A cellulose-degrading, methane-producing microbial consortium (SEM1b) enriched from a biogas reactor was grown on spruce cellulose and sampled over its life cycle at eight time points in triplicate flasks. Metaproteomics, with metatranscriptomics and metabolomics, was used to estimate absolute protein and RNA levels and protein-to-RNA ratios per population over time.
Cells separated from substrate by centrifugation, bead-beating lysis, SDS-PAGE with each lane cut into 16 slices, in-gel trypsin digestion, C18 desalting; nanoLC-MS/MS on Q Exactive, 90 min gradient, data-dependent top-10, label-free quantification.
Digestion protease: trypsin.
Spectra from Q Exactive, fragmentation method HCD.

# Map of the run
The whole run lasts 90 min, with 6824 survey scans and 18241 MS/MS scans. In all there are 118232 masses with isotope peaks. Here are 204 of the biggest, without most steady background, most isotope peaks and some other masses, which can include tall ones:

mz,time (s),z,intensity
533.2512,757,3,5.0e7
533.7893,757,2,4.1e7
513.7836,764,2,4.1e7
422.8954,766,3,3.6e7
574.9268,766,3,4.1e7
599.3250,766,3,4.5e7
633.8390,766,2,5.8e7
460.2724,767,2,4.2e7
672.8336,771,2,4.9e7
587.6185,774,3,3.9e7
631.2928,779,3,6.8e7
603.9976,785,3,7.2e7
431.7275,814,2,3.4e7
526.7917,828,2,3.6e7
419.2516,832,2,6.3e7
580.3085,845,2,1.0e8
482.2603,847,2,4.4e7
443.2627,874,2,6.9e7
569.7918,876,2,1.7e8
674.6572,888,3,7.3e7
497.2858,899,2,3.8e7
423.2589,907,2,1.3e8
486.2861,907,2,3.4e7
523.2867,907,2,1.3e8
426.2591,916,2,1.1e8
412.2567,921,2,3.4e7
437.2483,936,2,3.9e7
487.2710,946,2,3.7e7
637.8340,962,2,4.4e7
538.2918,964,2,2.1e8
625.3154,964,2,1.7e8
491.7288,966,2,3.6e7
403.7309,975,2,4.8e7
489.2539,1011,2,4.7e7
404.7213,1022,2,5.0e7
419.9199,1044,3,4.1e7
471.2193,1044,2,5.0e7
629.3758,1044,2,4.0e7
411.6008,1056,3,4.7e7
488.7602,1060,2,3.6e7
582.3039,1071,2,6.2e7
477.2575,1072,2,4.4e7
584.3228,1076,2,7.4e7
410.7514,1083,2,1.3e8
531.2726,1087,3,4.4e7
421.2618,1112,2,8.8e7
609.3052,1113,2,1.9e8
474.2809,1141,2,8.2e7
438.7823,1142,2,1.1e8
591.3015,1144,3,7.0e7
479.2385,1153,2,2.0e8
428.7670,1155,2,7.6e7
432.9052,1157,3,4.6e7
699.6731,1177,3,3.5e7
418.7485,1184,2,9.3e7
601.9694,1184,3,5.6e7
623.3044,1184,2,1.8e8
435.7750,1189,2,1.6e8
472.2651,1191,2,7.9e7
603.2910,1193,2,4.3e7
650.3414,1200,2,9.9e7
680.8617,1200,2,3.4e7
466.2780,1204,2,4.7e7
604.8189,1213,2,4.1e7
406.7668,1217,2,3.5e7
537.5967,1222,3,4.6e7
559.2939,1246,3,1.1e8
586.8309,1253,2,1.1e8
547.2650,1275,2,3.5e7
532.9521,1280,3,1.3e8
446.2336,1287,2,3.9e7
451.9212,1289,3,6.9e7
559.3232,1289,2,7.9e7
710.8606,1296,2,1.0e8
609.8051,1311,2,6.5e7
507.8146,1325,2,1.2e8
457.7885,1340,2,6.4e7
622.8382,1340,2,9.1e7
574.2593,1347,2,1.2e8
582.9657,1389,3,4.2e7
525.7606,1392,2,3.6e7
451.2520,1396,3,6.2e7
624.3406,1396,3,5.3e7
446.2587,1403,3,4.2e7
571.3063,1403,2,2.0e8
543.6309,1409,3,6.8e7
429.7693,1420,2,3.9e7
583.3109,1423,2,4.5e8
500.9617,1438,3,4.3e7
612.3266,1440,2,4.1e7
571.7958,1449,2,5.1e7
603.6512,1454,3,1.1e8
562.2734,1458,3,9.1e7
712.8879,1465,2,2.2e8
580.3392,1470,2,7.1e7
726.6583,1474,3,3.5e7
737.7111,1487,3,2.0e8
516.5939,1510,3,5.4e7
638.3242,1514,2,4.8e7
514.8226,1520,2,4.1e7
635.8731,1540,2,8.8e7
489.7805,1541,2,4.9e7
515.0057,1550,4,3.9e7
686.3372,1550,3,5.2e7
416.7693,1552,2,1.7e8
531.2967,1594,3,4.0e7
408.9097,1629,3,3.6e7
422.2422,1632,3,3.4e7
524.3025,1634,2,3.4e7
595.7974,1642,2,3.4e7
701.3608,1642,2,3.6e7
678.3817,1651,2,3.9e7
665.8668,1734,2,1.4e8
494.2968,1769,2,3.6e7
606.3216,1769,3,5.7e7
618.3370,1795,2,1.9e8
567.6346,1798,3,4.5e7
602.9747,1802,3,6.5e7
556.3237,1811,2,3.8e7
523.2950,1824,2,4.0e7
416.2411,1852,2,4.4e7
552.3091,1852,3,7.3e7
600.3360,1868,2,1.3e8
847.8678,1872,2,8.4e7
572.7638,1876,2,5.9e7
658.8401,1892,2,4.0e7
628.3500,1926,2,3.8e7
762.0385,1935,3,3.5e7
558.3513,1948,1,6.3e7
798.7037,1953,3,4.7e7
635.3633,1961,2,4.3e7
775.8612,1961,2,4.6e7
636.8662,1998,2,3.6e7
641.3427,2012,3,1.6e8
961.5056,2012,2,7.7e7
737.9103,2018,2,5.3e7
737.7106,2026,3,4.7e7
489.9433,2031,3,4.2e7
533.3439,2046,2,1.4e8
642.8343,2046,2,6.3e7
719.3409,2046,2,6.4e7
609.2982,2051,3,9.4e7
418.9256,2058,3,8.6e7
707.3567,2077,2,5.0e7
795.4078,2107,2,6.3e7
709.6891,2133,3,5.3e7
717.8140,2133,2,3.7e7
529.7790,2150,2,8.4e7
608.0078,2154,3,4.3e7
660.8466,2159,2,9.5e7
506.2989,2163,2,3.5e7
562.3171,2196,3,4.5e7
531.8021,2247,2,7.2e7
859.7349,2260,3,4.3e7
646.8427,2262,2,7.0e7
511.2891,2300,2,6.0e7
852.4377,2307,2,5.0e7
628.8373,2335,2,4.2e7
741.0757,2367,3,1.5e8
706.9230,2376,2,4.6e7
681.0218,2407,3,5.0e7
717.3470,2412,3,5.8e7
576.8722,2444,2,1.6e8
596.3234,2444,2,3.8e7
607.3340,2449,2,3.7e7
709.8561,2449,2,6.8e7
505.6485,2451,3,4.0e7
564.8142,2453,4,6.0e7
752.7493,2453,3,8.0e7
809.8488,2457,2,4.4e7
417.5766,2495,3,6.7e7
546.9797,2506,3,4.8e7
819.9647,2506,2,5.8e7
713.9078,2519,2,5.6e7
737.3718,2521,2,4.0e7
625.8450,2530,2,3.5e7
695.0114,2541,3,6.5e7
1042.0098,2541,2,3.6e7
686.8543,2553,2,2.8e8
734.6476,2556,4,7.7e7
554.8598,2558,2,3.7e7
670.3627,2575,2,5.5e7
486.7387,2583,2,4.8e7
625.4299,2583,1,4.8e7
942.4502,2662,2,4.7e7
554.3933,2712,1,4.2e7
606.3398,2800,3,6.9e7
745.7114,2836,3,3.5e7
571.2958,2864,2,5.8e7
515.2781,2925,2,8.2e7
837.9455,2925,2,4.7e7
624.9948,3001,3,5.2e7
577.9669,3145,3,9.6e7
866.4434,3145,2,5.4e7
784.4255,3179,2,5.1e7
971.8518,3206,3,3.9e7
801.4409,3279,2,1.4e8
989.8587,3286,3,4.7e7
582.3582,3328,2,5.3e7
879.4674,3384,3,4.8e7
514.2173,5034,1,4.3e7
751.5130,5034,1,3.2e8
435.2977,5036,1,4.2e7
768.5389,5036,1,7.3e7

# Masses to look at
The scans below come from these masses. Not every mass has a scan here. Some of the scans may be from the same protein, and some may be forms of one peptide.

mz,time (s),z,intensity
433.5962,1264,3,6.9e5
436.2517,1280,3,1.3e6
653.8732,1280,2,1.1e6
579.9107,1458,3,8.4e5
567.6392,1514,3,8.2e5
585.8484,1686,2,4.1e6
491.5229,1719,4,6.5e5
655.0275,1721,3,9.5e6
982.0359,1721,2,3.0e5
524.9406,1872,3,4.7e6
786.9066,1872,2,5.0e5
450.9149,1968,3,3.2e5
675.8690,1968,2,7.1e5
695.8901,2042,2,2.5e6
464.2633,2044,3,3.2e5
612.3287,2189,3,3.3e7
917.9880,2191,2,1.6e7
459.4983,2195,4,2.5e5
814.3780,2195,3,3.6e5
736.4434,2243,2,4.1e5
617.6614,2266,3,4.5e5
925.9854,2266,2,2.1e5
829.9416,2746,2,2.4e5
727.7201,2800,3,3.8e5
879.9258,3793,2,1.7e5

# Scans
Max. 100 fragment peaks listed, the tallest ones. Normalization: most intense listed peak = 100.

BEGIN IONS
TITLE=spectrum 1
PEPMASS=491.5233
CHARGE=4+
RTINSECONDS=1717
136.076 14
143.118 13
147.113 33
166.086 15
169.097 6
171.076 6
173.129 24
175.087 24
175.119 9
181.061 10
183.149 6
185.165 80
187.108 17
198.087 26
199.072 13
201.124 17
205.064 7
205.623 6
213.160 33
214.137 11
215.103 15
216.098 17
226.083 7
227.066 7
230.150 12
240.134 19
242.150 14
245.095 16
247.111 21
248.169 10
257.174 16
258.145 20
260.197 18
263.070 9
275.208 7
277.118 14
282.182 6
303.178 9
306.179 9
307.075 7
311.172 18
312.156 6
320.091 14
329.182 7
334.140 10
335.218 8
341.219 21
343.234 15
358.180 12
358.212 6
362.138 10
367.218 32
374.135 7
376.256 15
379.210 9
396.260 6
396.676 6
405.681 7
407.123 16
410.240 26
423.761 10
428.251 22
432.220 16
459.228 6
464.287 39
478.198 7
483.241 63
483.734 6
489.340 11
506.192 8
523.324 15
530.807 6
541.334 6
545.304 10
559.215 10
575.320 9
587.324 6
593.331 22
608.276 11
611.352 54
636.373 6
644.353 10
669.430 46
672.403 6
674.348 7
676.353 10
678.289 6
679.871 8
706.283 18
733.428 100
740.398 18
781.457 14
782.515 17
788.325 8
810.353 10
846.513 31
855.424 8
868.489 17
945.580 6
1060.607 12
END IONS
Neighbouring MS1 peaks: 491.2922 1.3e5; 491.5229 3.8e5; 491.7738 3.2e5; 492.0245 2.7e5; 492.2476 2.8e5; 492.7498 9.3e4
Peak annotations:
* 147.113 = y1+
* 185.165 = a2+
* 198.087 = int. ASG-H2O
* 213.160 = b2+
* 216.098 = int. ASG
* 275.208 = y2+
* 311.172 = int. IQS-H2O
* 320.091 = int. GM(+15.99)D
* 329.182 = int. IQS
* 335.218 = y6-CH4SO++
* 341.219 = b3+
* 343.234 = int. ITK
* 358.180 = int. LPM(+15.99)
* 358.212 = y6-H2O++
* 362.138 = int. M(+15.99)DV
* 367.218 = y6++
* 376.256 = y3+
* 407.123 = int. SGM(+15.99)D
* 410.240 = b4-H2O+
* 423.761 = y7++
* 428.251 = b4+
* 459.228 = int. PM(+15.99)IT
* 464.287 = y8-H2O++
* 489.340 = y4+
* 523.324 = b5-H2O+
* 530.807 = y9++
* 541.334 = b5+
* 587.324 = int. PM(+15.99)ITK
* 636.373 = y5+
* 644.353 = y12-CH4SO++
* 669.430 = y6-CH4SO+
* 676.353 = y12++
* 733.428 = y6+
* 782.515 = y7-CH4SO+
* 846.513 = y7+
* 945.580 = y8+
* 1060.607 = y9+
Call: VIQSIASGM(+15.99)DVLPM(+15.99)ITKK 0.99
Source protein: L-threonine 3-dehydrogenase Tdh (tdh, L7VMY8, Thermoclostridium stercorarium)

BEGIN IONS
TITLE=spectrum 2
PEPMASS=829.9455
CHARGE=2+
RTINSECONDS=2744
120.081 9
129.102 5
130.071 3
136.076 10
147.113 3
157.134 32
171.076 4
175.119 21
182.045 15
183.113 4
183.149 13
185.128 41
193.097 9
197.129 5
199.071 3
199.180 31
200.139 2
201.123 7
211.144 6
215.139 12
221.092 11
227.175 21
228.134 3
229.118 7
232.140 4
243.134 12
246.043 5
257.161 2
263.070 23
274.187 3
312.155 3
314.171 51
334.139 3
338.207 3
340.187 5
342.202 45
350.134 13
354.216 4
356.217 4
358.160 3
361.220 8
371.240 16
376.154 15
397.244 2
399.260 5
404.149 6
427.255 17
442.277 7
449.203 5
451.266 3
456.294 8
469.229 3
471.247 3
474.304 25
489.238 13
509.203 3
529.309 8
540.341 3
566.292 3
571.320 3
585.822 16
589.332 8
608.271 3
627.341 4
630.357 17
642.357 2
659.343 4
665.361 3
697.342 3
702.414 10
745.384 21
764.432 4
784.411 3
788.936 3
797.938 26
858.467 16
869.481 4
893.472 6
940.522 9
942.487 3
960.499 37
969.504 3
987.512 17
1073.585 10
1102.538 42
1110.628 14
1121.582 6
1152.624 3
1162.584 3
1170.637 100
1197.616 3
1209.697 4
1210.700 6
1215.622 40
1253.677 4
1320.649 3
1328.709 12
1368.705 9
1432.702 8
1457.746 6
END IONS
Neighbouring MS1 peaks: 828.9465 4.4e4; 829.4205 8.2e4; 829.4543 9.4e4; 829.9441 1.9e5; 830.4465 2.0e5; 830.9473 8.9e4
Peak annotations:
* 175.119 = y1+
* 199.180 = a2+
* 227.175 = b2+
* 257.161 = y2-NH3+
* 274.187 = y2+
* 338.207 = b3-H2O+
* 340.187 = int. PIE
* 342.202 = int. LDL
* 356.217 = b3+
* 358.160 = int. ELD
* 361.220 = y3+
* 456.294 = y4-H2O+
* 469.229 = int. PIEE
* 471.247 = int. ELDL
* 474.304 = y4+
* 571.320 = y5-H2O+
* 585.822 = y10++
* 589.332 = y5+
* 697.342 = int. PIEELD
* 702.414 = y6+
* 942.487 = y8-H2O+
* 960.499 = y8+
* 1073.585 = y9+
* 1152.624 = y10-H2O+
* 1170.637 = y10+
Call: ILEMPIEELDLSVR with an M+2 precursor 0.90
Source protein: DNA-directed RNA polymerase subunit alpha (rpoA, F4LSW3, Tepidanaerobacter acetatoxydans)

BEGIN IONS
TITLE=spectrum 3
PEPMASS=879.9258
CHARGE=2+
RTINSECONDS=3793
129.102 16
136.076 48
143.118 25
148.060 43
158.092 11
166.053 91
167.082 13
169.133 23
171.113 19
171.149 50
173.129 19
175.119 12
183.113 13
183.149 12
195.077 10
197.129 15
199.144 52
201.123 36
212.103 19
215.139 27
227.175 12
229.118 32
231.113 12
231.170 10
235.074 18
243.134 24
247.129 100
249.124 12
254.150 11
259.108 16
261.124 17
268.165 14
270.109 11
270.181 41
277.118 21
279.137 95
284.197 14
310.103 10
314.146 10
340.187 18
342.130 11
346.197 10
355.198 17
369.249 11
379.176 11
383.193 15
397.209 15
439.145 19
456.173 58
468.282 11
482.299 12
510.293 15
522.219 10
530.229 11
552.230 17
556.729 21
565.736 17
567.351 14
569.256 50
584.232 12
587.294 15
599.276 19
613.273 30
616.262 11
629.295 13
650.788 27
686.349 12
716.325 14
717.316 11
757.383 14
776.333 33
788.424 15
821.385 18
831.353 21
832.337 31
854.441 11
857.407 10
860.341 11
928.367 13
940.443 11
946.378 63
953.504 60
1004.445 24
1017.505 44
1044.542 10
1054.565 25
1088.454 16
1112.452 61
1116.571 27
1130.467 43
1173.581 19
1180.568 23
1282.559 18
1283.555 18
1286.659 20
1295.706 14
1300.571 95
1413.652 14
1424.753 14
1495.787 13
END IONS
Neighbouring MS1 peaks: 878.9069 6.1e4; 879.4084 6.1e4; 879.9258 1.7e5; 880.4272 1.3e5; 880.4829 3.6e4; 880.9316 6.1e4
Peak annotations:
* 148.060 = y1+
* 195.077 = b2-NH3+
* 212.103 = b2+
* 229.118 = y2-H2O+
* 247.129 = y2+
* 270.181 = int. GIV
* 284.197 = int. IGI
* 310.103 = b3-NH3+
* 342.130 = int. PDE
* 346.197 = y3+
* 355.198 = int. PSIG
* 369.249 = int. GIVV
* 439.145 = b4-NH3+
* 456.173 = b4+
* 468.282 = int. PSIGI
* 552.230 = b5-NH3+
* 567.351 = int. PSIGIV
* 569.256 = b5+
* 716.325 = b6+
* 831.353 = b7+
* 928.367 = b8-H2O+
* 946.378 = b8+
* 1112.452 = b10-H2O+
* 1130.467 = b10+
* 1282.559 = b12-H2O+
* 1283.555 = b12-H2O+ 13C
* 1300.571 = b12+
* 1413.652 = b13+
Call: NPDEIFDDPSIGIVVE 0.99
Source protein: Homoserine dehydrogenase (Cthe_1376, A3DF79, Acetivibrio thermocellus)

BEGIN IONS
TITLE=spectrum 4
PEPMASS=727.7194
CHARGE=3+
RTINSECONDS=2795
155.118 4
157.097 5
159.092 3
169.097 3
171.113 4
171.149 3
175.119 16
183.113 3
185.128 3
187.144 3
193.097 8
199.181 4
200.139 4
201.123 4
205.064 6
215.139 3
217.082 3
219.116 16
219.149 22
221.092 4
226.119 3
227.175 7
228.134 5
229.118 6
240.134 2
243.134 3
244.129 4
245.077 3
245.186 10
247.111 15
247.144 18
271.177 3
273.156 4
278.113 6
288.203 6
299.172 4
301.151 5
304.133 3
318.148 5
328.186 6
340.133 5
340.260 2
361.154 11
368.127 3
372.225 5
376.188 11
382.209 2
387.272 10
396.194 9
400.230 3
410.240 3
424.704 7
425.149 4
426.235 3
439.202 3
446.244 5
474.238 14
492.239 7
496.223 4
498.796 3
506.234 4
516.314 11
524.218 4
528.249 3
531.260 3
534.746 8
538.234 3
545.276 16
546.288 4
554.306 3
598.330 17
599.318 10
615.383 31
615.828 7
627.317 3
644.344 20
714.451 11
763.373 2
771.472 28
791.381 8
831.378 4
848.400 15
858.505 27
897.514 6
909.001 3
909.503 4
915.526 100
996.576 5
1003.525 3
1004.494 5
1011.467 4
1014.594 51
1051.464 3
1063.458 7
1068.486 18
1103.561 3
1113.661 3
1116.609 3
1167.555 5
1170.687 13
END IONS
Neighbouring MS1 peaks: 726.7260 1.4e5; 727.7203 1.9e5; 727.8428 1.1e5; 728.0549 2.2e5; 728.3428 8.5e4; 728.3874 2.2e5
Peak annotations:
* 157.097 = int. GV
* 171.113 = int. AV
* 175.119 = y1+
* 183.113 = b2-CH4SO+
* 185.128 = int. IA
* 193.097 = int. GY-CO
* 200.139 = int. NI-CO
* 201.123 = int. VE-CO
* 205.064 = int. M(+15.99)G
* 219.116 = a2+
* 221.092 = int. GY
* 226.119 = int. VGS-H2O
* 228.134 = int. NI
* 229.118 = int. VE
* 244.129 = int. VGS
* 247.111 = b2+
* 271.177 = y2-NH3+
* 278.113 = int. GYG
* 288.203 = y2+
* 299.172 = int. NIA
* 301.151 = int. VGSG
* 304.133 = int. VM(+15.99)G
* 318.148 = int. AVM(+15.99)
* 328.186 = int. VVE
* 361.154 = b3+
* 368.127 = int. M(+15.99)GY
* 387.272 = y3+
* 410.240 = b4-CH4SO+
* 425.149 = int. M(+15.99)GYG
* 446.244 = a4+
* 474.238 = b4+
* 498.796 = y10-H2O++
* 516.314 = y4+
* 528.249 = b5-NH3+
* 545.276 = b5+
* 615.383 = y5+
* 627.317 = b6-NH3+
* 644.344 = b6+
* 714.451 = y6+
* 771.472 = y7+
* 791.381 = b7+
* 831.378 = b8-NH3+
* 848.400 = b8+
* 858.505 = y8+
* 897.514 = y9-H2O+
* 915.526 = y9+
* 996.576 = y10-H2O+
* 1004.494 = b10-CH4SO+
* 1011.467 = b9+
* 1014.594 = y10+
* 1051.464 = b10-NH3+
* 1068.486 = b10+
* 1103.561 = b11-CH4SO+
* 1113.661 = y11+
* 1167.555 = b11+
* 1170.687 = y12+
Call: M(+15.99)VNIAVM(+15.99)GYGVVGSGVVEVIR 0.99
Source protein: Homoserine dehydrogenase (Cthe_1376, A3DF79, Acetivibrio thermocellus)

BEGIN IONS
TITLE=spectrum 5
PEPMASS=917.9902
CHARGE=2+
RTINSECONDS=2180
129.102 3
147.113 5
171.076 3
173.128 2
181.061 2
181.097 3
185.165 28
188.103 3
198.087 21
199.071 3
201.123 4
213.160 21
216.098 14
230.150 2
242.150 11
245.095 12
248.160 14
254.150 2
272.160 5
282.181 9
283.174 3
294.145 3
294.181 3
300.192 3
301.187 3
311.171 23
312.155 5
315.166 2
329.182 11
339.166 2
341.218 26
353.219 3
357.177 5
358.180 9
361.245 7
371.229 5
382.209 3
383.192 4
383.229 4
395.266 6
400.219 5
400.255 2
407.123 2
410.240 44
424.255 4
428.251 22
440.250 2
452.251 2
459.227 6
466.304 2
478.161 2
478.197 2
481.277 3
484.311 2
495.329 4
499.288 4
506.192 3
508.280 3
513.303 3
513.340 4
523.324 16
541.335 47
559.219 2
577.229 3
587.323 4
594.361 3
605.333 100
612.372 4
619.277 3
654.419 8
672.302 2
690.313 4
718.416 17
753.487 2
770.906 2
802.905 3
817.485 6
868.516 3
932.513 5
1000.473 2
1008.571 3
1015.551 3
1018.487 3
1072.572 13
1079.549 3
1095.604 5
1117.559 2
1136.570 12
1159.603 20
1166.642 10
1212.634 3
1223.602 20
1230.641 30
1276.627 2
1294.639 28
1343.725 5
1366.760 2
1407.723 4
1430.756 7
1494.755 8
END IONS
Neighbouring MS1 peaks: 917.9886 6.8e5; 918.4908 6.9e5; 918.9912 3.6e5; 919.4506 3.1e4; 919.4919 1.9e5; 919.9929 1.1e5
Compared with scan 1, this peptide measures about 128.10 Da lighter. The peaks in common include that scan's b2+, b3+, b4+, b5+ and y1+. Shifted by that mass: scan 1's y3+ to 248.160 (y2+ here), y4+ to 361.245 (y3+ here), y5+ to 508.280 (y4+ here), y6+ to 605.333 (y5+ here), y7+ to 718.416 (y6+ here).
Peak annotations:
* 129.102 = y1-H2O+
* 147.113 = y1+
* 173.128 = int. SI-CO
* 185.165 = a2+
* 188.103 = int. QS-CO
* 198.087 = int. QS-H2O
* 201.123 = int. SI
* 213.160 = b2+
* 216.098 = int. QS
* 230.150 = y2-H2O+
* 242.150 = int. IQ
* 245.095 = int. PM(+15.99)
* 248.160 = y2+
* 254.150 = int. SIA-H2O
* 272.160 = int. SIA
* 311.171 = int. IQS-H2O
* 329.182 = int. IQS
* 341.218 = b3+
* 358.180 = int. LPM(+15.99)
* 361.245 = y3+
* 400.219 = int. QSIA
* 400.255 = a4+
* 407.123 = int. SGM(+15.99)D
* 410.240 = b4-H2O+
* 428.251 = b4+
* 459.227 = int. PM(+15.99)IT
* 508.280 = y4+
* 513.340 = a5+
* 523.324 = b5-H2O+
* 541.335 = b5+
* 587.323 = y5-H2O+
* 594.361 = b6-H2O+
* 605.333 = y5+
* 612.372 = b6+
* 654.419 = y6-CH4SO+
* 718.416 = y6+
* 753.487 = y7-CH4SO+
* 802.905 = y15-H2O++
* 817.485 = y7+
* 868.516 = y8-CH4SO+
* 932.513 = y8+
* 1000.473 = b10-H2O+
* 1015.551 = y9-CH4SO+
* 1018.487 = b10+
* 1072.572 = y10-CH4SO+
* 1079.549 = y9+
* 1117.559 = b11+
* 1136.570 = y10+
* 1159.603 = y11-CH4SO+
* 1166.642 = b12-CH4SO+
* 1212.634 = b12-H2O+
* 1223.602 = y11+
* 1230.641 = b12+
* 1276.627 = y12-H2O+
* 1294.639 = y12+
* 1343.725 = y13-CH4SO+
* 1407.723 = y13+
* 1430.756 = y14-CH4SO+
* 1494.755 = y14+
Call: VIQSIASGM(+15.99)DVLPM(+15.99)ITK 0.99
Source protein: L-threonine 3-dehydrogenase Tdh (tdh, L7VMY8, Thermoclostridium stercorarium)

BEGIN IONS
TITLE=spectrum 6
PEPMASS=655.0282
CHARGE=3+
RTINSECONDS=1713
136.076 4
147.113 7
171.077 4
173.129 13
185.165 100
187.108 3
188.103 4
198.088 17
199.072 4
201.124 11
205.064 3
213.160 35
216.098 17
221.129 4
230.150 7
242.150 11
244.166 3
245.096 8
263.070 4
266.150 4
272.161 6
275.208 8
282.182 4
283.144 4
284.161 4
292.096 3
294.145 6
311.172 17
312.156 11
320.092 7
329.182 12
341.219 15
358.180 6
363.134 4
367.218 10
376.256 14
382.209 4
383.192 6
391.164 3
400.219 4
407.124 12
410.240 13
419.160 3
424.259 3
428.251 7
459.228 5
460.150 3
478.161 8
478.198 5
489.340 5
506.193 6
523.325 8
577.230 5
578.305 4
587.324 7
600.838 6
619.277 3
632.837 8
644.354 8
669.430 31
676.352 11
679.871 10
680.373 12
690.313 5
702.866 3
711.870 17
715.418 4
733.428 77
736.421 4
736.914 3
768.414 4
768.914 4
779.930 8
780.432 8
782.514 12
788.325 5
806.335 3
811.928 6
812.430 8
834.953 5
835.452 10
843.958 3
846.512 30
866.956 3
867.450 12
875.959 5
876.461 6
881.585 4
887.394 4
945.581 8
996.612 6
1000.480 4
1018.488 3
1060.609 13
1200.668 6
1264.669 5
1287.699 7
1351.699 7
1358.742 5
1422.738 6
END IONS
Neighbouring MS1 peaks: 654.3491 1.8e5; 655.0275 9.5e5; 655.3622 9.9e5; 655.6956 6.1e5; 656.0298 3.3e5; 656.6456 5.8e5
The same neutral mass as scan 1, at another charge and at about the same time. Shared peaks include that scan's y3+, y4+, y6+, y6++, y7+, y8+, y9+ and y12++.
Peak annotations:
* 147.113 = y1+
* 173.129 = int. SI-CO
* 185.165 = a2+
* 188.103 = int. QS-CO
* 198.088 = int. QS-H2O
* 201.124 = int. SI
* 205.064 = int. GM(+15.99)
* 213.160 = b2+
* 216.098 = int. QS
* 230.150 = int. TK
* 242.150 = int. IQ
* 245.096 = int. PM(+15.99)
* 263.070 = int. M(+15.99)D
* 272.161 = int. SIA
* 275.208 = y2+
* 292.096 = int. SGM(+15.99)
* 311.172 = int. IQS-H2O
* 320.092 = int. GM(+15.99)D
* 329.182 = int. IQS
* 341.219 = b3+
* 358.180 = int. LPM(+15.99)
* 363.134 = int. ASGM(+15.99)
* 367.218 = y6++
* 376.256 = y3+
* 400.219 = int. QSIA
* 407.124 = int. SGM(+15.99)D
* 410.240 = b4-H2O+
* 419.160 = int. GM(+15.99)DV
* 428.251 = b4+
* 459.228 = int. PM(+15.99)IT
* 489.340 = y4+
* 523.325 = b5-H2O+
* 587.324 = int. PM(+15.99)ITK
* 600.838 = y11-CH4SO++
* 632.837 = y11++
* 644.354 = y12-CH4SO++
* 669.430 = y6-CH4SO+
* 676.352 = y12++
* 679.871 = y13-CH4SO++
* 680.373 = y13-CH4SO++ 13C
* 702.866 = y13-H2O++
* 711.870 = y13++
* 715.418 = y6-H2O+
* 733.428 = y6+
* 768.414 = y14++
* 768.914 = y14++ 13C
* 779.930 = y15-CH4SO++
* 780.432 = y15-CH4SO++ 13C
* 782.514 = y7-CH4SO+
* 811.928 = y15++
* 812.430 = y15++ 13C
* 843.958 = y16-CH4SO++
* 846.512 = y7+
* 866.956 = y16-H2O++
* 867.450 = y16-NH3++
* 875.959 = y16++
* 876.461 = y16++ 13C
* 881.585 = y8-CH4SO+
* 945.581 = y8+
* 996.612 = y9-CH4SO+
* 1000.480 = b10-H2O+
* 1018.488 = b10+
* 1060.609 = y9+
* 1200.668 = y11-CH4SO+
* 1264.669 = y11+
* 1287.699 = y12-CH4SO+
* 1351.699 = y12+
* 1358.742 = y13-CH4SO+
* 1422.738 = y13+
Call: VIQSIASGM(+15.99)DVLPM(+15.99)ITKK 0.99
Source protein: L-threonine 3-dehydrogenase Tdh (tdh, L7VMY8, Thermoclostridium stercorarium)

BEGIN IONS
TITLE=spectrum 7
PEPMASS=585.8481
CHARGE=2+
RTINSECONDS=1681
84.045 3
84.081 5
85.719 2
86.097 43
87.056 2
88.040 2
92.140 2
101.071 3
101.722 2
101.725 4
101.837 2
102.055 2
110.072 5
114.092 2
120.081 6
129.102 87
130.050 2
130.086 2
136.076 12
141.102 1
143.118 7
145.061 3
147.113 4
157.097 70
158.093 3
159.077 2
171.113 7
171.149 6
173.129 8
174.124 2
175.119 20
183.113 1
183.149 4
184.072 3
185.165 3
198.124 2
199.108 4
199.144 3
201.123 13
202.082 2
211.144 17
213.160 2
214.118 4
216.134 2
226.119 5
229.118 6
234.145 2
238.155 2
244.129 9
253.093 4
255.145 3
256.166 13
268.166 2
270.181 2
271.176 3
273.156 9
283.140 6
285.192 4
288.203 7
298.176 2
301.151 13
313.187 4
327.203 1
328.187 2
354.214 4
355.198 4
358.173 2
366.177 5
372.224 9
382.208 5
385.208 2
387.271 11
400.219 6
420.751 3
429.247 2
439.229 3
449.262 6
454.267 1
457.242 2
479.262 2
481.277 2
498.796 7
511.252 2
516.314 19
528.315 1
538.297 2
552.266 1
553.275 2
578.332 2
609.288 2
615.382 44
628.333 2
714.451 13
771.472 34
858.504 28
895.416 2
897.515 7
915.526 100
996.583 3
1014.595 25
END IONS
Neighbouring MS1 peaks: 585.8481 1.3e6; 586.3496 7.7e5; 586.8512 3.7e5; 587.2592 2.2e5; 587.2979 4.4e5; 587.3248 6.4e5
Compared with scan 4, this peptide measures about 1010.45 Da lighter. Recurring here: scan 4's y3+, y4+, y5+, y6+, y7+, y8+, y9+ and y10+. Moved by the same mass: scan 4's b11+ to 157.097 (b2+ here).
Peak annotations:
* 84.045 = immonium E-H2O
* 86.097 = immonium L/I
* 102.055 = immonium E
* 129.102 = a2+
* 145.061 = int. GS
* 157.097 = b2+
* 158.093 = y1-NH3+
* 171.149 = int. VV-CO
* 175.119 = y1+
* 184.072 = int. GSG-H2O
* 185.165 = int. VI-CO
* 199.144 = int. VV
* 201.123 = int. VE-CO
* 202.082 = int. GSG
* 213.160 = int. VI
* 226.119 = int. VGS-H2O
* 229.118 = int. VE
* 238.155 = b3-H2O+
* 244.129 = int. VGS
* 256.166 = b3+
* 271.176 = y2-NH3+
* 285.192 = a4+
* 288.203 = y2+
* 301.151 = int. VGSG
* 313.187 = b4+
* 328.187 = int. VVE
* 372.224 = a5+
* 382.208 = b5-H2O+
* 385.208 = int. GVVE
* 387.271 = y3+
* 400.219 = b5+
* 420.751 = y8-H2O++
* 429.247 = a6+
* 439.229 = b6-H2O+
* 449.262 = y9-H2O++
* 457.242 = b6+
* 498.796 = y10-H2O++
* 516.314 = y4+
* 538.297 = b7-H2O+
* 615.382 = y5+
* 714.451 = y6+
* 771.472 = y7+
* 858.504 = y8+
* 897.515 = y9-H2O+
* 915.526 = y9+
* 1014.595 = y10+
Call: GVVGSGVVEVIR 0.99
Source protein: Homoserine dehydrogenase (Cthe_1376, A3DF79, Acetivibrio thermocellus)

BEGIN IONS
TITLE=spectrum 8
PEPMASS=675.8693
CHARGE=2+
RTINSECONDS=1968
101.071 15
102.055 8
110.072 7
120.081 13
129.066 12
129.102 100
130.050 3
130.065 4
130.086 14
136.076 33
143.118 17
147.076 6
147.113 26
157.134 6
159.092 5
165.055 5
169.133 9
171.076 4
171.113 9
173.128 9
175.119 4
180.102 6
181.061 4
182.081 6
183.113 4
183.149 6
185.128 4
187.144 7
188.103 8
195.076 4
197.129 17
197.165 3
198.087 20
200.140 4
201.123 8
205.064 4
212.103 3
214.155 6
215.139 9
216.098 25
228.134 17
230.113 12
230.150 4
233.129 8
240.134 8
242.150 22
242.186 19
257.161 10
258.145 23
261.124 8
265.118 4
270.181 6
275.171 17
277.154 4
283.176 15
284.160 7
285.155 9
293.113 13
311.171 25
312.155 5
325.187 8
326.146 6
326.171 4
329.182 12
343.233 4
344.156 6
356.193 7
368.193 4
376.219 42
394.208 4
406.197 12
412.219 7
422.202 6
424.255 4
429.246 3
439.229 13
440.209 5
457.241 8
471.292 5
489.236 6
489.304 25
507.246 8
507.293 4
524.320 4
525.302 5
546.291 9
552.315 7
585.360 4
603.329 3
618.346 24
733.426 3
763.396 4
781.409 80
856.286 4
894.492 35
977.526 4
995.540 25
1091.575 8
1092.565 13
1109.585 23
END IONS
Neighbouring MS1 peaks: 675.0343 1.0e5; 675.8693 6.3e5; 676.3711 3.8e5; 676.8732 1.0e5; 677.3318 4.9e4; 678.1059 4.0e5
Peak annotations:
* 101.071 = a2+
* 102.055 = immonium E
* 129.066 = b2+
* 129.102 = y1-H2O+
* 130.086 = y1-NH3+
* 136.076 = immonium Y
* 143.118 = int. GI-CO
* 147.113 = y1+
* 171.113 = int. GI
* 187.144 = int. TI-CO
* 188.103 = int. NT-CO
* 197.129 = int. TI-H2O
* 198.087 = int. NT-H2O
* 200.140 = int. IN-CO
* 212.103 = int. TQ-H2O
* 214.155 = a3+
* 215.139 = int. TI
* 216.098 = int. NT
* 228.134 = int. IN
* 230.113 = int. TQ
* 242.150 = b3+
* 257.161 = y2-H2O+
* 258.145 = y2-NH3+
* 265.118 = int. YE-CO
* 275.171 = y2+
* 277.154 = int. IY
* 285.155 = int. GIN
* 293.113 = int. YE
* 311.171 = int. INT-H2O
* 329.182 = int. INT
* 356.193 = b4+
* 376.219 = y3+
* 406.197 = int. IYE
* 429.246 = a5+
* 439.229 = b5-H2O+
* 440.209 = b5-NH3+
* 457.241 = b5+
* 471.292 = y4-H2O+
* 489.304 = y4+
* 507.246 = int. TIYE
* 546.291 = y9-H2O++
* 552.315 = b6-H2O+
* 603.329 = y10-NH3++
* 618.346 = y5+
* 763.396 = y6-H2O+
* 781.409 = y6+
* 894.492 = y7+
* 977.526 = y8-H2O+
* 995.540 = y8+
* 1091.575 = y9-H2O+
* 1092.565 = y9-NH3+
* 1109.585 = y9+
Call: AGINTIYELTQK 0.99
Source protein: DNA-directed RNA polymerase subunit alpha (rpoA, F4LSW3, Tepidanaerobacter acetatoxydans)

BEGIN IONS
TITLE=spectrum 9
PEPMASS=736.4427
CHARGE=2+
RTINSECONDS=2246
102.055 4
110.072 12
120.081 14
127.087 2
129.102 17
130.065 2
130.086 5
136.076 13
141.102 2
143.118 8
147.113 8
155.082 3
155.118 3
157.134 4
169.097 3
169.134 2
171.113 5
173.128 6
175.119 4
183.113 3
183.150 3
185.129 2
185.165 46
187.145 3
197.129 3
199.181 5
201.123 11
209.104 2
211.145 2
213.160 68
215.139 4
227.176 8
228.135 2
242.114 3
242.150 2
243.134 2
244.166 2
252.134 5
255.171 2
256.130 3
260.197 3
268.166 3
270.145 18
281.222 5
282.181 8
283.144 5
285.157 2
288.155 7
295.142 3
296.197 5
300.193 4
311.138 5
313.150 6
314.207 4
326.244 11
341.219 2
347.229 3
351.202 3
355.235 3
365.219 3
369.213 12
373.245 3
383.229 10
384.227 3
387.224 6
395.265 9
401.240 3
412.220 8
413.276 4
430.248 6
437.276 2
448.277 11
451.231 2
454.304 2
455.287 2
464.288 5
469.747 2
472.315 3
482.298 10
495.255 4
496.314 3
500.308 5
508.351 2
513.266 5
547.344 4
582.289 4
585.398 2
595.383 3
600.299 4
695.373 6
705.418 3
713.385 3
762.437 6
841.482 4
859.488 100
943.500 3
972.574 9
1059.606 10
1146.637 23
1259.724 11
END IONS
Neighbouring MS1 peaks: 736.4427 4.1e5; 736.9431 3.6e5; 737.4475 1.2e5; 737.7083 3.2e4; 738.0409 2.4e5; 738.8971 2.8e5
Peak annotations: nothing assigned
Call: unassigned

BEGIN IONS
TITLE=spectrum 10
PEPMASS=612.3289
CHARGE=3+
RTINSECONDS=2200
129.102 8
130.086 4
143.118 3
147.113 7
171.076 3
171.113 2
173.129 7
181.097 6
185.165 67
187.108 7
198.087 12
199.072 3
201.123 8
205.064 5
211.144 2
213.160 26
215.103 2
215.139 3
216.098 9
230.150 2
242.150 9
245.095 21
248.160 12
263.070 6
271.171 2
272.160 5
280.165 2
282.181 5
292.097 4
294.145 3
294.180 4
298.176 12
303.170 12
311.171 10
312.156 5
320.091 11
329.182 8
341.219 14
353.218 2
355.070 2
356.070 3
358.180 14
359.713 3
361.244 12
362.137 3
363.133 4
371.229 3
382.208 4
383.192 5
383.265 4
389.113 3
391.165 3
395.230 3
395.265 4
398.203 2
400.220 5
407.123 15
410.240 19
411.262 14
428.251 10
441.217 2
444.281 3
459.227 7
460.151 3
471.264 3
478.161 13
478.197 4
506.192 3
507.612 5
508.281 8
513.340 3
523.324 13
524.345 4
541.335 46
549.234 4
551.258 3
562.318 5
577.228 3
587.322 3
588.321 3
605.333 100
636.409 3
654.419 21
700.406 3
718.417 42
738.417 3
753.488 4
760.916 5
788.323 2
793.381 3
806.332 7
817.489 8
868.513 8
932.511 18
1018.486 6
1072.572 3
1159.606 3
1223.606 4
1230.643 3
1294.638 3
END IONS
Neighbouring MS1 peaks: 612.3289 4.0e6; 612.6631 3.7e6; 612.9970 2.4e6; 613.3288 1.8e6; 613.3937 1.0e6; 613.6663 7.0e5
Same neutral mass as scan 5, at another charge and at about the same time. Recurring here: scan 5's y3+, y4+, y5+, y6+, y7+, y8+, y11+ and y12+.
Peak annotations:
* 129.102 = y1-H2O+
* 130.086 = y1-NH3+
* 147.113 = y1+
* 173.129 = int. SI-CO
* 185.165 = a2+
* 187.108 = int. DV-CO
* 198.087 = int. QS-H2O
* 201.123 = int. SI
* 205.064 = int. GM(+15.99)
* 211.144 = int. LP
* 213.160 = b2+
* 215.103 = int. DV
* 215.139 = int. IT
* 216.098 = int. QS
* 230.150 = y2-H2O+
* 242.150 = int. IQ
* 245.095 = int. PM(+15.99)
* 248.160 = y2+
* 263.070 = int. M(+15.99)D
* 271.171 = y5-CH4SO++
* 272.160 = int. SIA
* 292.097 = int. SGM(+15.99)
* 303.170 = y5++
* 311.171 = int. IQS-H2O
* 320.091 = int. GM(+15.99)D
* 329.182 = int. IQS
* 341.219 = b3+
* 358.180 = int. LPM(+15.99)
* 359.713 = y6++
* 361.244 = y3+
* 362.137 = int. M(+15.99)DV
* 363.133 = int. ASGM(+15.99)
* 400.220 = int. QSIA
* 407.123 = int. SGM(+15.99)D
* 410.240 = b4-H2O+
* 428.251 = b4+
* 444.281 = y4-CH4SO+
* 459.227 = int. PM(+15.99)IT
* 471.264 = int. LPM(+15.99)I
* 508.281 = y4+
* 513.340 = a5+
* 523.324 = b5-H2O+
* 541.335 = b5+
* 587.322 = y5-H2O+
* 605.333 = y5+
* 654.419 = y6-CH4SO+
* 700.406 = y6-H2O+
* 718.417 = y6+
* 738.417 = b8-H2O+
* 753.488 = y7-CH4SO+
* 817.489 = y7+
* 868.513 = y8-CH4SO+
* 932.511 = y8+
* 1018.486 = b10+
* 1072.572 = y10-CH4SO+
* 1159.606 = y11-CH4SO+
* 1223.606 = y11+
* 1230.643 = b12+
* 1294.638 = y12+
Call: VIQSIASGM(+15.99)DVLPM(+15.99)ITK 0.99
Source protein: L-threonine 3-dehydrogenase Tdh (tdh, L7VMY8, Thermoclostridium stercorarium)

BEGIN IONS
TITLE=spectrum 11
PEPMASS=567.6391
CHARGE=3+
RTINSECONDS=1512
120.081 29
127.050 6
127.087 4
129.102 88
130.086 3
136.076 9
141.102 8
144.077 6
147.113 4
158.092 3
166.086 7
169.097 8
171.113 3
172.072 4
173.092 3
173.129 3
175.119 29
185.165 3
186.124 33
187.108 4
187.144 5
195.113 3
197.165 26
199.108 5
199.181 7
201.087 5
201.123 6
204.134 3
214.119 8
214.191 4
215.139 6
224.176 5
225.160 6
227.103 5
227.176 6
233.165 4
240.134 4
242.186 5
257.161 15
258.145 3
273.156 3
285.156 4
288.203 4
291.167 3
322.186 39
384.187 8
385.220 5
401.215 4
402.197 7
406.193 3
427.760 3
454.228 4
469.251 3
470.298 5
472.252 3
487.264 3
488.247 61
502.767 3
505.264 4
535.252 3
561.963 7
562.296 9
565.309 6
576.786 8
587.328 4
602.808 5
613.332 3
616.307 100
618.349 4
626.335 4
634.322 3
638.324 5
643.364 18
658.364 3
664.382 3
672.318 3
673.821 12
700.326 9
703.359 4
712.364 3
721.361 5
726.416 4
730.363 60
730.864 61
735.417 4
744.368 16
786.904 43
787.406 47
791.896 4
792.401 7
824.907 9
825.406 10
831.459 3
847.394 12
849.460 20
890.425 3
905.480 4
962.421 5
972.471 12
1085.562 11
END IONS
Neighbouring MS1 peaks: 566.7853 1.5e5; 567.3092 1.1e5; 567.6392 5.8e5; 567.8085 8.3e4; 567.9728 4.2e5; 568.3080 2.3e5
Peak annotations:
* 120.081 = immonium F
* 158.092 = y1-NH3+
* 175.119 = y1+
* 214.191 = a2+
* 224.176 = b2-H2O+
* 225.160 = b2-NH3+
* 242.186 = b2+
* 384.187 = y3-NH3+
* 385.220 = int. DIR
* 401.215 = y3+
* 427.760 = b7++
* 470.298 = b4+
* 488.247 = y4+
* 561.963 = parent-NH3+++
* 562.296 = parent-NH3+++ 13C
* 616.307 = y10++
* 673.821 = y11++
* 700.326 = y6+
* 721.361 = y12-H2O++
* 730.363 = y12++
* 730.864 = y12++ 13C
* 786.904 = y13++
* 787.406 = y13++ 13C
* 847.394 = y7+
* 962.421 = y8+
Call: KILDIRDFPDSPER 0.99
Source protein: Homoserine dehydrogenase (Cthe_1376, A3DF79, Acetivibrio thermocellus)

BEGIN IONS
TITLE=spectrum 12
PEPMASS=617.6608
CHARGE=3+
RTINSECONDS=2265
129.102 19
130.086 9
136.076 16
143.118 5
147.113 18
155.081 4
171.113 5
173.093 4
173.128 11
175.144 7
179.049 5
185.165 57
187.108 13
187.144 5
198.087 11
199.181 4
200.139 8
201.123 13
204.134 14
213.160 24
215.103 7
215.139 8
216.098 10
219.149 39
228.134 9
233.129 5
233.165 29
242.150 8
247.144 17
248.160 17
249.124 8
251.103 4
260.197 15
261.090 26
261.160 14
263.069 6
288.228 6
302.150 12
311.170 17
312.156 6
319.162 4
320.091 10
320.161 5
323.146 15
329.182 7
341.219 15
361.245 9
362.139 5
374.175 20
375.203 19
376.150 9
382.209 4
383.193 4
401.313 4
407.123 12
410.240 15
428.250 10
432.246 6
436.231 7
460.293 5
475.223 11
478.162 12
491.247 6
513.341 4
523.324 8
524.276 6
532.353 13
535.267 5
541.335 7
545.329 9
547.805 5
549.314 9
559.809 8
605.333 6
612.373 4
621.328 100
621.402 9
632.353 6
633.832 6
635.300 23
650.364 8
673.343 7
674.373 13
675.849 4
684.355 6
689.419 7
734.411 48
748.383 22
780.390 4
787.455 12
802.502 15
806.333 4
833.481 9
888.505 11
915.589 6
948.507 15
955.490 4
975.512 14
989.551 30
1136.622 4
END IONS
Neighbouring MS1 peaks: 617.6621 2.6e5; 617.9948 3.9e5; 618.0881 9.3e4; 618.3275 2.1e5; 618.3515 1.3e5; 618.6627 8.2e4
Relative to scan 5, the neutral mass is about 15.99 Da heavier. Recurring here: scan 5's b2+, b3+, b4+, b5+, b6+, y1+, y2+ and y3+. Moved by the same mass: scan 5's y4+ to 524.276, y5+ to 621.328, y6+ to 734.411, y7+ to 833.481, y8+ to 948.507.
Peak annotations:
* 129.102 = y1-H2O+
* 130.086 = y1-NH3+
* 147.113 = y1+
* 185.165 = a2+
* 198.087 = int. ASG-H2O
* 213.160 = b2+
* 216.098 = int. ASG
* 248.160 = y2+
* 311.170 = y5++
* 320.091 = int. GM(+15.99)D
* 329.182 = int. IQS
* 341.219 = b3+
* 361.245 = y3+
* 362.139 = int. M(+15.99)DV
* 374.175 = int. LPM(+31.99)
* 407.123 = int. SGM(+15.99)D
* 410.240 = b4-H2O+
* 428.250 = b4+
* 475.223 = int. M(+15.99)DVL
* 513.341 = a5+
* 523.324 = b5-H2O+
* 524.276 = y4+
* 541.335 = b5+
* 612.373 = b6+
* 621.328 = y5+
* 734.411 = y6+
* 833.481 = y7+
* 948.507 = y8+
Call: VIQSIASGM(+15.99)DVLPM(+31.99)ITK 0.90
Source protein: L-threonine 3-dehydrogenase Tdh (tdh, L7VMY8, Thermoclostridium stercorarium)

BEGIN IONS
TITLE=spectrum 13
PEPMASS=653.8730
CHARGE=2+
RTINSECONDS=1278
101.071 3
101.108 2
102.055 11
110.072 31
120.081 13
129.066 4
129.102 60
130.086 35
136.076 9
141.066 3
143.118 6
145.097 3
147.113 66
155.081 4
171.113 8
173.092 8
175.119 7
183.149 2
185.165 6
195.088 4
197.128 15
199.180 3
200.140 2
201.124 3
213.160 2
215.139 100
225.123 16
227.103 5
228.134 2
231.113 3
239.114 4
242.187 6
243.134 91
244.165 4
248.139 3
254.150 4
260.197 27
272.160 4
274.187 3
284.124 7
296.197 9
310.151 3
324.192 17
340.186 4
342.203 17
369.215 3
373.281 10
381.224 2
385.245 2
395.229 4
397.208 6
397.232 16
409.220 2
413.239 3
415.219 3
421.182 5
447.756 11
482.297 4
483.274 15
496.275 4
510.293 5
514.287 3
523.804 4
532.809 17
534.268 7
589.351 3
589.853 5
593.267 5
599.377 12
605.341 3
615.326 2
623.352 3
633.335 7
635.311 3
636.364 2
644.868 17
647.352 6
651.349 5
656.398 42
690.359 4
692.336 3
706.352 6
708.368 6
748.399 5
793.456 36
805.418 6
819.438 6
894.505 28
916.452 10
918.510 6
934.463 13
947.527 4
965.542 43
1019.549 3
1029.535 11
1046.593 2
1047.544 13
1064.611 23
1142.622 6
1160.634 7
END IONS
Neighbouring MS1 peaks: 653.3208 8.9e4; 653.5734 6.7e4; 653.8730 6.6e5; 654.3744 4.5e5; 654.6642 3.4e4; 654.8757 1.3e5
Peak annotations:
* 101.108 = immonium K
* 102.055 = a1+
* 110.072 = immonium H
* 129.102 = y1-H2O+
* 130.086 = y1-NH3+
* 143.118 = int. VA-CO
* 145.097 = int. AT-CO
* 147.113 = y1+
* 155.081 = int. GP
* 171.113 = int. VA
* 173.092 = int. AT
* 185.165 = int. LV-CO
* 195.088 = int. HG
* 213.160 = int. LV
* 215.139 = a2+
* 225.123 = b2-H2O+
* 227.103 = int. PE
* 239.114 = int. TH
* 242.187 = y2-H2O+
* 243.134 = b2+
* 254.150 = int. VAT-H2O
* 260.197 = y2+
* 272.160 = int. VAT
* 284.124 = int. GPE
* 310.151 = int. ATH
* 324.192 = b3-H2O+
* 340.186 = int. PEL
* 342.203 = b3+
* 373.281 = y3+
* 385.245 = a4+
* 395.229 = b4-H2O+
* 397.208 = int. GPEL
* 397.232 = y7++
* 409.220 = int. VATH
* 413.239 = b4+
* 421.182 = int. HGPE
* 447.756 = y8++
* 483.274 = y9++
* 496.275 = b5-H2O+
* 514.287 = b5+
* 523.804 = y10-H2O++
* 532.809 = y10++
* 589.351 = y11++
* 599.377 = y5+
* 623.352 = a6+
* 633.335 = b6-H2O+
* 644.868 = parent-H2O++
* 651.349 = b6+
* 656.398 = y6+
* 690.359 = b7-H2O+
* 708.368 = b7+
* 793.456 = y7+
* 805.418 = b8+
* 894.505 = y8+
* 916.452 = b9-H2O+
* 934.463 = b9+
* 947.527 = y9-H2O+
* 965.542 = y9+
* 1019.549 = a10+
* 1029.535 = b10-H2O+
* 1046.593 = y10-H2O+
* 1047.544 = b10+
* 1064.611 = y10+
* 1142.622 = b11-H2O+
* 1160.634 = b11+
Call: ELVATHGPELLK 0.99
Source protein: Homoserine dehydrogenase (Cthe_1376, A3DF79, Acetivibrio thermocellus)

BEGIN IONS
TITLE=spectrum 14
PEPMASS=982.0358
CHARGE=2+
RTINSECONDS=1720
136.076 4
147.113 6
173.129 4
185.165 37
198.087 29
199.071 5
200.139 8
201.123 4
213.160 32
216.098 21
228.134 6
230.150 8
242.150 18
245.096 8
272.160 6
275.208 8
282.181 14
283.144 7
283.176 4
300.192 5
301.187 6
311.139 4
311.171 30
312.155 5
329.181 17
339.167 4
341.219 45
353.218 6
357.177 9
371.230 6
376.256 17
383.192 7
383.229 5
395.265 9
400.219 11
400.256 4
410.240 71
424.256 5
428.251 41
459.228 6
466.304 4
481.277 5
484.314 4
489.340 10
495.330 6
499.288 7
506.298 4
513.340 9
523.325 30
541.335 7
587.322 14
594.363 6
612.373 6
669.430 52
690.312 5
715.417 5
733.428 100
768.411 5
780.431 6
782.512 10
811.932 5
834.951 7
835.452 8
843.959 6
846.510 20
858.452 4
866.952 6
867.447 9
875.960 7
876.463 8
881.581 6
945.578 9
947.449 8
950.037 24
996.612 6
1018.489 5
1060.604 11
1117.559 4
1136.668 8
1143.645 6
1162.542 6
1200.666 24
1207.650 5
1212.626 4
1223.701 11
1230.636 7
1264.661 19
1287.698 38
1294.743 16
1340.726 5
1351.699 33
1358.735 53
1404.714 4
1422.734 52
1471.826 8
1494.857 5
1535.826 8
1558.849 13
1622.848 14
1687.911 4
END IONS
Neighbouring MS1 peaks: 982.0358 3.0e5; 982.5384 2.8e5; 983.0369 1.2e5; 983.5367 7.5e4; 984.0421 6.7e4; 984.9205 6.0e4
Same neutral mass as scan 6, in a different charge state and at about the same time. Shared peaks include scan 6's y8+, y9+, y11+, y12+, y13+, y14++, y15++ and y16++.
Peak annotations:
* 147.113 = y1+
* 173.129 = int. SI-CO
* 185.165 = a2+
* 198.087 = int. QS-H2O
* 201.123 = int. SI
* 213.160 = b2+
* 216.098 = int. QS
* 230.150 = int. TK
* 242.150 = int. IQ
* 245.096 = int. PM(+15.99)
* 272.160 = int. SIA
* 275.208 = y2+
* 311.171 = int. IQS-H2O
* 329.181 = int. IQS
* 341.219 = b3+
* 376.256 = y3+
* 400.219 = int. QSIA
* 400.256 = a4+
* 410.240 = b4-H2O+
* 428.251 = b4+
* 459.228 = int. PM(+15.99)IT
* 489.340 = y4+
* 513.340 = a5+
* 523.325 = b5-H2O+
* 541.335 = b5+
* 587.322 = int. PM(+15.99)ITK
* 594.363 = b6-H2O+
* 612.373 = b6+
* 669.430 = y6-CH4SO+
* 715.417 = y6-H2O+
* 733.428 = y6+
* 768.411 = y14++
* 782.512 = y7-CH4SO+
* 811.932 = y15++
* 843.959 = y16-CH4SO++
* 846.510 = y7+
* 866.952 = y16-H2O++
* 867.447 = y16-NH3++
* 875.960 = y16++
* 876.463 = y16++ 13C
* 881.581 = y8-CH4SO+
* 945.578 = y8+
* 950.037 = parent-CH4SO++
* 996.612 = y9-CH4SO+
* 1018.489 = b10+
* 1060.604 = y9+
* 1117.559 = b11+
* 1143.645 = y10-CH4SO+
* 1200.666 = y11-CH4SO+
* 1207.650 = y10+
* 1212.626 = b12-H2O+
* 1230.636 = b12+
* 1264.661 = y11+
* 1287.698 = y12-CH4SO+
* 1351.699 = y12+
* 1358.735 = y13-CH4SO+
* 1404.714 = y13-H2O+
* 1422.734 = y13+
* 1471.826 = y14-CH4SO+
* 1535.826 = y14+
* 1558.849 = y15-CH4SO+
* 1622.848 = y15+
Call: VIQSIASGM(+15.99)DVLPM(+15.99)ITKK 0.99
Source protein: L-threonine 3-dehydrogenase Tdh (tdh, L7VMY8, Thermoclostridium stercorarium)

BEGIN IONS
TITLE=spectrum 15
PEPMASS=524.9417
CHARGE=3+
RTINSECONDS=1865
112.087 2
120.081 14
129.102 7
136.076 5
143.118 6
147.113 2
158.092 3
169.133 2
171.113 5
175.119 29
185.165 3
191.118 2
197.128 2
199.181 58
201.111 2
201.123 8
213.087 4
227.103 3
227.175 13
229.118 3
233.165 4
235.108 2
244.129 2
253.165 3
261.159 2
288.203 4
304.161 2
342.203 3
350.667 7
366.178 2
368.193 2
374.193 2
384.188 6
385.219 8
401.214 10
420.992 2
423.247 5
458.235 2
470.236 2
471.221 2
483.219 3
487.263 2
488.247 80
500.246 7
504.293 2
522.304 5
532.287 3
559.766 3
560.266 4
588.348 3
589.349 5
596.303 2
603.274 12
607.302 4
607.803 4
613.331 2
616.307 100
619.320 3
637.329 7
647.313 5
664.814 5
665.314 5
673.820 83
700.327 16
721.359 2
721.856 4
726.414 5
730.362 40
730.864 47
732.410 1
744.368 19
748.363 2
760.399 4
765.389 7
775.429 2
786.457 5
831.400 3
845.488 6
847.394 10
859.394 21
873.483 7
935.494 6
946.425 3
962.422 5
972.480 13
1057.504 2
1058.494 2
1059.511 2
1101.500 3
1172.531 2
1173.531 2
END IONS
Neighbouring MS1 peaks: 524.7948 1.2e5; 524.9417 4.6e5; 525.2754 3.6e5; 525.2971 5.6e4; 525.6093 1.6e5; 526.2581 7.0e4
Compared with scan 11, this peptide measures about 128.09 Da lighter. Shared peaks include scan 11's y3+, y4+, y6+, y7+, y8+, y10++, y11++ and y12++. Moved by the same mass: scan 11's b4+ to 342.203 (b3+ here).
Peak annotations:
* 112.087 = immonium R-NH3
* 120.081 = immonium F
* 158.092 = y1-NH3+
* 175.119 = y1+
* 199.181 = a2+
* 201.111 = y3++
* 201.123 = int. LD-CO
* 213.087 = int. PD
* 227.103 = int. PE
* 227.175 = b2+
* 229.118 = int. LD
* 304.161 = y2+
* 342.203 = b3+
* 350.667 = y6++
* 384.188 = y3-NH3+
* 385.219 = int. DIR
* 401.214 = y3+
* 470.236 = y4-H2O+
* 471.221 = y4-NH3+
* 488.247 = y4+
* 500.246 = int. DIRD
* 532.287 = int. IRDF
* 559.766 = y9++
* 603.274 = y5+
* 607.302 = y10-H2O++
* 607.803 = y10-H2O++ 13C
* 616.307 = y10++
* 664.814 = y11-H2O++
* 665.314 = y11-NH3++
* 673.820 = y11++
* 700.327 = y6+
* 721.359 = y12-H2O++
* 721.856 = y12-NH3++
* 726.414 = b6+
* 730.362 = y12++
* 730.864 = y12++ 13C
* 845.488 = a7+
* 847.394 = y7+
* 873.483 = b7+
* 962.422 = y8+
* 1101.500 = y9-NH3+
Call: ILDIRDFPDSPER 0.99
Source protein: Homoserine dehydrogenase (Cthe_1376, A3DF79, Acetivibrio thermocellus)

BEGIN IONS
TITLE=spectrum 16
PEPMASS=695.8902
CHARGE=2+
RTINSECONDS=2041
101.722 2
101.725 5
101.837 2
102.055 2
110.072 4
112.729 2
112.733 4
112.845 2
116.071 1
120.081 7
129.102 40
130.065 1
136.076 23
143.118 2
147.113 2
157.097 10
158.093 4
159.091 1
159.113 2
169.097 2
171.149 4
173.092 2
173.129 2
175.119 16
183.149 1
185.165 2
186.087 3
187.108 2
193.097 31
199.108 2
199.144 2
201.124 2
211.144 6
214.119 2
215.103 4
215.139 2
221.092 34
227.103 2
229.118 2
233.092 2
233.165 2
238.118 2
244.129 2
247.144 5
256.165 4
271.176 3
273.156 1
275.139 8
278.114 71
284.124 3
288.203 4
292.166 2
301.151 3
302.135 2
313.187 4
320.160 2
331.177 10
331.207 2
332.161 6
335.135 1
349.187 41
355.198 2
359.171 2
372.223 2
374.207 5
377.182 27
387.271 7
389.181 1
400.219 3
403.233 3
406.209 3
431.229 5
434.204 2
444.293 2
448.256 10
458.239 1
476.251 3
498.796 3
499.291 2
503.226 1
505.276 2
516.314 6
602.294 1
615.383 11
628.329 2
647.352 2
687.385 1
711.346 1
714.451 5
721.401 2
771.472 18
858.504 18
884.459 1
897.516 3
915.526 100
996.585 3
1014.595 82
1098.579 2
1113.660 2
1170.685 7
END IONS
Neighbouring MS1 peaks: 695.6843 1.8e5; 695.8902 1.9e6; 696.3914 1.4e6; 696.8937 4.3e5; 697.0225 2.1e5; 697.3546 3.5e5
Against scan 7, this peptide measures about 220.08 Da heavier. Recurring here: that scan's y3+, y4+, y5+, y6+, y7+, y8+, y9+ and y10+. Moved by the same mass: scan 7's b2+ to 377.182 (b4+ here), b3+ to 476.251 (b5+ here).
Peak annotations:
* 102.055 = immonium E
* 129.102 = int. GV-CO
* 136.076 = immonium Y
* 157.097 = int. GV
* 158.093 = y1-NH3+
* 171.149 = int. VV-CO
* 175.119 = y1+
* 193.097 = a2+
* 199.144 = int. VV
* 201.124 = int. VE-CO
* 221.092 = b2+
* 229.118 = int. VE
* 244.129 = int. VGS
* 256.165 = int. GVV
* 271.176 = y2-NH3+
* 278.114 = b3+
* 288.203 = y2+
* 301.151 = int. VGSG
* 313.187 = int. GVVG
* 320.160 = int. YGV
* 349.187 = a4+
* 359.171 = b4-H2O+
* 377.182 = b4+
* 387.271 = y3+
* 448.256 = a5+
* 458.239 = b5-H2O+
* 476.251 = b5+
* 498.796 = y10-H2O++
* 499.291 = y4-NH3+
* 516.314 = y4+
* 602.294 = b7-H2O+
* 615.383 = y5+
* 714.451 = y6+
* 771.472 = y7+
* 858.504 = y8+
* 897.516 = y9-H2O+
* 915.526 = y9+
* 996.585 = y10-H2O+
* 1014.595 = y10+
* 1113.660 = y11+
* 1170.685 = y12+
Call: GYGVVGSGVVEVIR 0.99
Source protein: Homoserine dehydrogenase (Cthe_1376, A3DF79, Acetivibrio thermocellus)

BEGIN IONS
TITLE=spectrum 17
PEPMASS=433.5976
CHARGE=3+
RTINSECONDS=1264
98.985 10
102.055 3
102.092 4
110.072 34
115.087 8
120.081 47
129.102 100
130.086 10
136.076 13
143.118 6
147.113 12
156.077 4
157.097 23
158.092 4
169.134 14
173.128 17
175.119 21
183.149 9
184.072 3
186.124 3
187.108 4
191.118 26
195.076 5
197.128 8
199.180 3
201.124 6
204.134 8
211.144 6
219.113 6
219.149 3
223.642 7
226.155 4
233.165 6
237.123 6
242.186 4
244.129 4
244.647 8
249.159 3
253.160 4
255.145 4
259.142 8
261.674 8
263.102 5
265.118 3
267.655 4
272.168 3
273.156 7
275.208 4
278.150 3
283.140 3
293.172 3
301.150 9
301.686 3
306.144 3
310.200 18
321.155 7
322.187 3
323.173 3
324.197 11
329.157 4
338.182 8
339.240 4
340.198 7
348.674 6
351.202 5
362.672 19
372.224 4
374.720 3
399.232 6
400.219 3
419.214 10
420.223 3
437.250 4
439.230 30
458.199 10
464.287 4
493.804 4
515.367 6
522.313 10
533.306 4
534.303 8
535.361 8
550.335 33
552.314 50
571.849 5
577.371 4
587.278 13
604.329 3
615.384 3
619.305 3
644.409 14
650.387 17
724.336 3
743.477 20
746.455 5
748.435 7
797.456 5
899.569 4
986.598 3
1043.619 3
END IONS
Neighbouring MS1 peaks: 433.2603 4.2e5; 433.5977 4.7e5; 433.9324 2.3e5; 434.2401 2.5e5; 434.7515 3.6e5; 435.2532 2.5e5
Against scan 7, this peptide measures about 128.09 Da heavier. Shared peaks include scan 7's b2+ and b5+. Moved by the same mass: that scan's y3+ to 515.367 (y4+ here), y4+ to 644.409 (y5+ here), y5+ to 743.477 (y6+ here), y7+ to 899.569 (y8+ here), y8+ to 986.598 (y9+ here).
Peak annotations:
* 102.055 = immonium E
* 129.102 = a2+
* 130.086 = y1-NH3+
* 147.113 = y1+
* 157.097 = b2+
* 244.129 = int. VGS
* 301.150 = int. VGSG
* 372.224 = a5+
* 400.219 = b5+
* 439.230 = b6-H2O+
* 493.804 = y9++
* 515.367 = y4+
* 522.313 = y10++
* 571.849 = y11++
* 644.409 = y5+
* 743.477 = y6+
* 899.569 = y8+
* 986.598 = y9+
* 1043.619 = y10+
Call: GVVGSGVVEVIRK 0.99
Source protein: Homoserine dehydrogenase (Cthe_1376, A3DF79, Acetivibrio thermocellus)

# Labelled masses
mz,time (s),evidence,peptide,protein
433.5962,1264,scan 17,GVVGSGVVEVIRK,Homoserine dehydrogenase (A3DF79)
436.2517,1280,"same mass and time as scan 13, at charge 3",ELVATHGPELLK,Homoserine dehydrogenase (A3DF79)
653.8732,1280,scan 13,ELVATHGPELLK,Homoserine dehydrogenase (A3DF79)
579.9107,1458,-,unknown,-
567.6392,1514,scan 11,KILDIRDFPDSPER,Homoserine dehydrogenase (A3DF79)
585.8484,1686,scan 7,GVVGSGVVEVIR,Homoserine dehydrogenase (A3DF79)
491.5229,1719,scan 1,VIQSIASGM(+15.99)DVLPM(+15.99)ITKK,tdh
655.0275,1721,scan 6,VIQSIASGM(+15.99)DVLPM(+15.99)ITKK,tdh
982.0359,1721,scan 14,VIQSIASGM(+15.99)DVLPM(+15.99)ITKK,tdh
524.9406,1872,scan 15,ILDIRDFPDSPER,Homoserine dehydrogenase (A3DF79)
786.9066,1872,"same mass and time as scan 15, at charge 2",ILDIRDFPDSPER,Homoserine dehydrogenase (A3DF79)
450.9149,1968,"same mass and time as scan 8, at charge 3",AGINTIYELTQK,rpoA
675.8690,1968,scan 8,AGINTIYELTQK,rpoA
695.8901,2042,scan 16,GYGVVGSGVVEVIR,Homoserine dehydrogenase (A3DF79)
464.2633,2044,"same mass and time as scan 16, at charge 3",GYGVVGSGVVEVIR,Homoserine dehydrogenase (A3DF79)
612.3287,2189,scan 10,VIQSIASGM(+15.99)DVLPM(+15.99)ITK,tdh
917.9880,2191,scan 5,VIQSIASGM(+15.99)DVLPM(+15.99)ITK,tdh
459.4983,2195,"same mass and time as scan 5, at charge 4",VIQSIASGM(+15.99)DVLPM(+15.99)ITK,tdh
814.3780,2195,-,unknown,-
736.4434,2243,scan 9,unknown,-
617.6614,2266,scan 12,VIQSIASGM(+15.99)DVLPM(+31.99)ITK,tdh
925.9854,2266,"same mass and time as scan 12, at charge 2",VIQSIASGM(+15.99)DVLPM(+31.99)ITK,tdh
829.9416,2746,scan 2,ILEMPIEELDLSVR with an M+2 precursor,rpoA
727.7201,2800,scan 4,M(+15.99)VNIAVM(+15.99)GYGVVGSGVVEVIR,Homoserine dehydrogenase (A3DF79)
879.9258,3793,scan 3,NPDEIFDDPSIGIVVE,Homoserine dehydrogenase (A3DF79)

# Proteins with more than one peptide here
- Scans 1, 5, 6, 10, 12 and 14: 2 peptides of L-threonine 3-dehydrogenase Tdh (tdh, L7VMY8, Thermoclostridium stercorarium). These scans cover residues 355-372 of its 399 residues.
- Scans 2 and 8: 2 peptides of DNA-directed RNA polymerase subunit alpha (rpoA, F4LSW3, Tepidanaerobacter acetatoxydans). These scans cover residues 248-261 and 269-280 of its 315 residues.
- Scans 3, 4, 7, 11, 13, 15, 16 and 17: 8 peptides of Homoserine dehydrogenase (Cthe_1376, A3DF79, Acetivibrio thermocellus). These scans cover residues 1-22, 39-52, 58-73 and 101-112 of its 415 residues.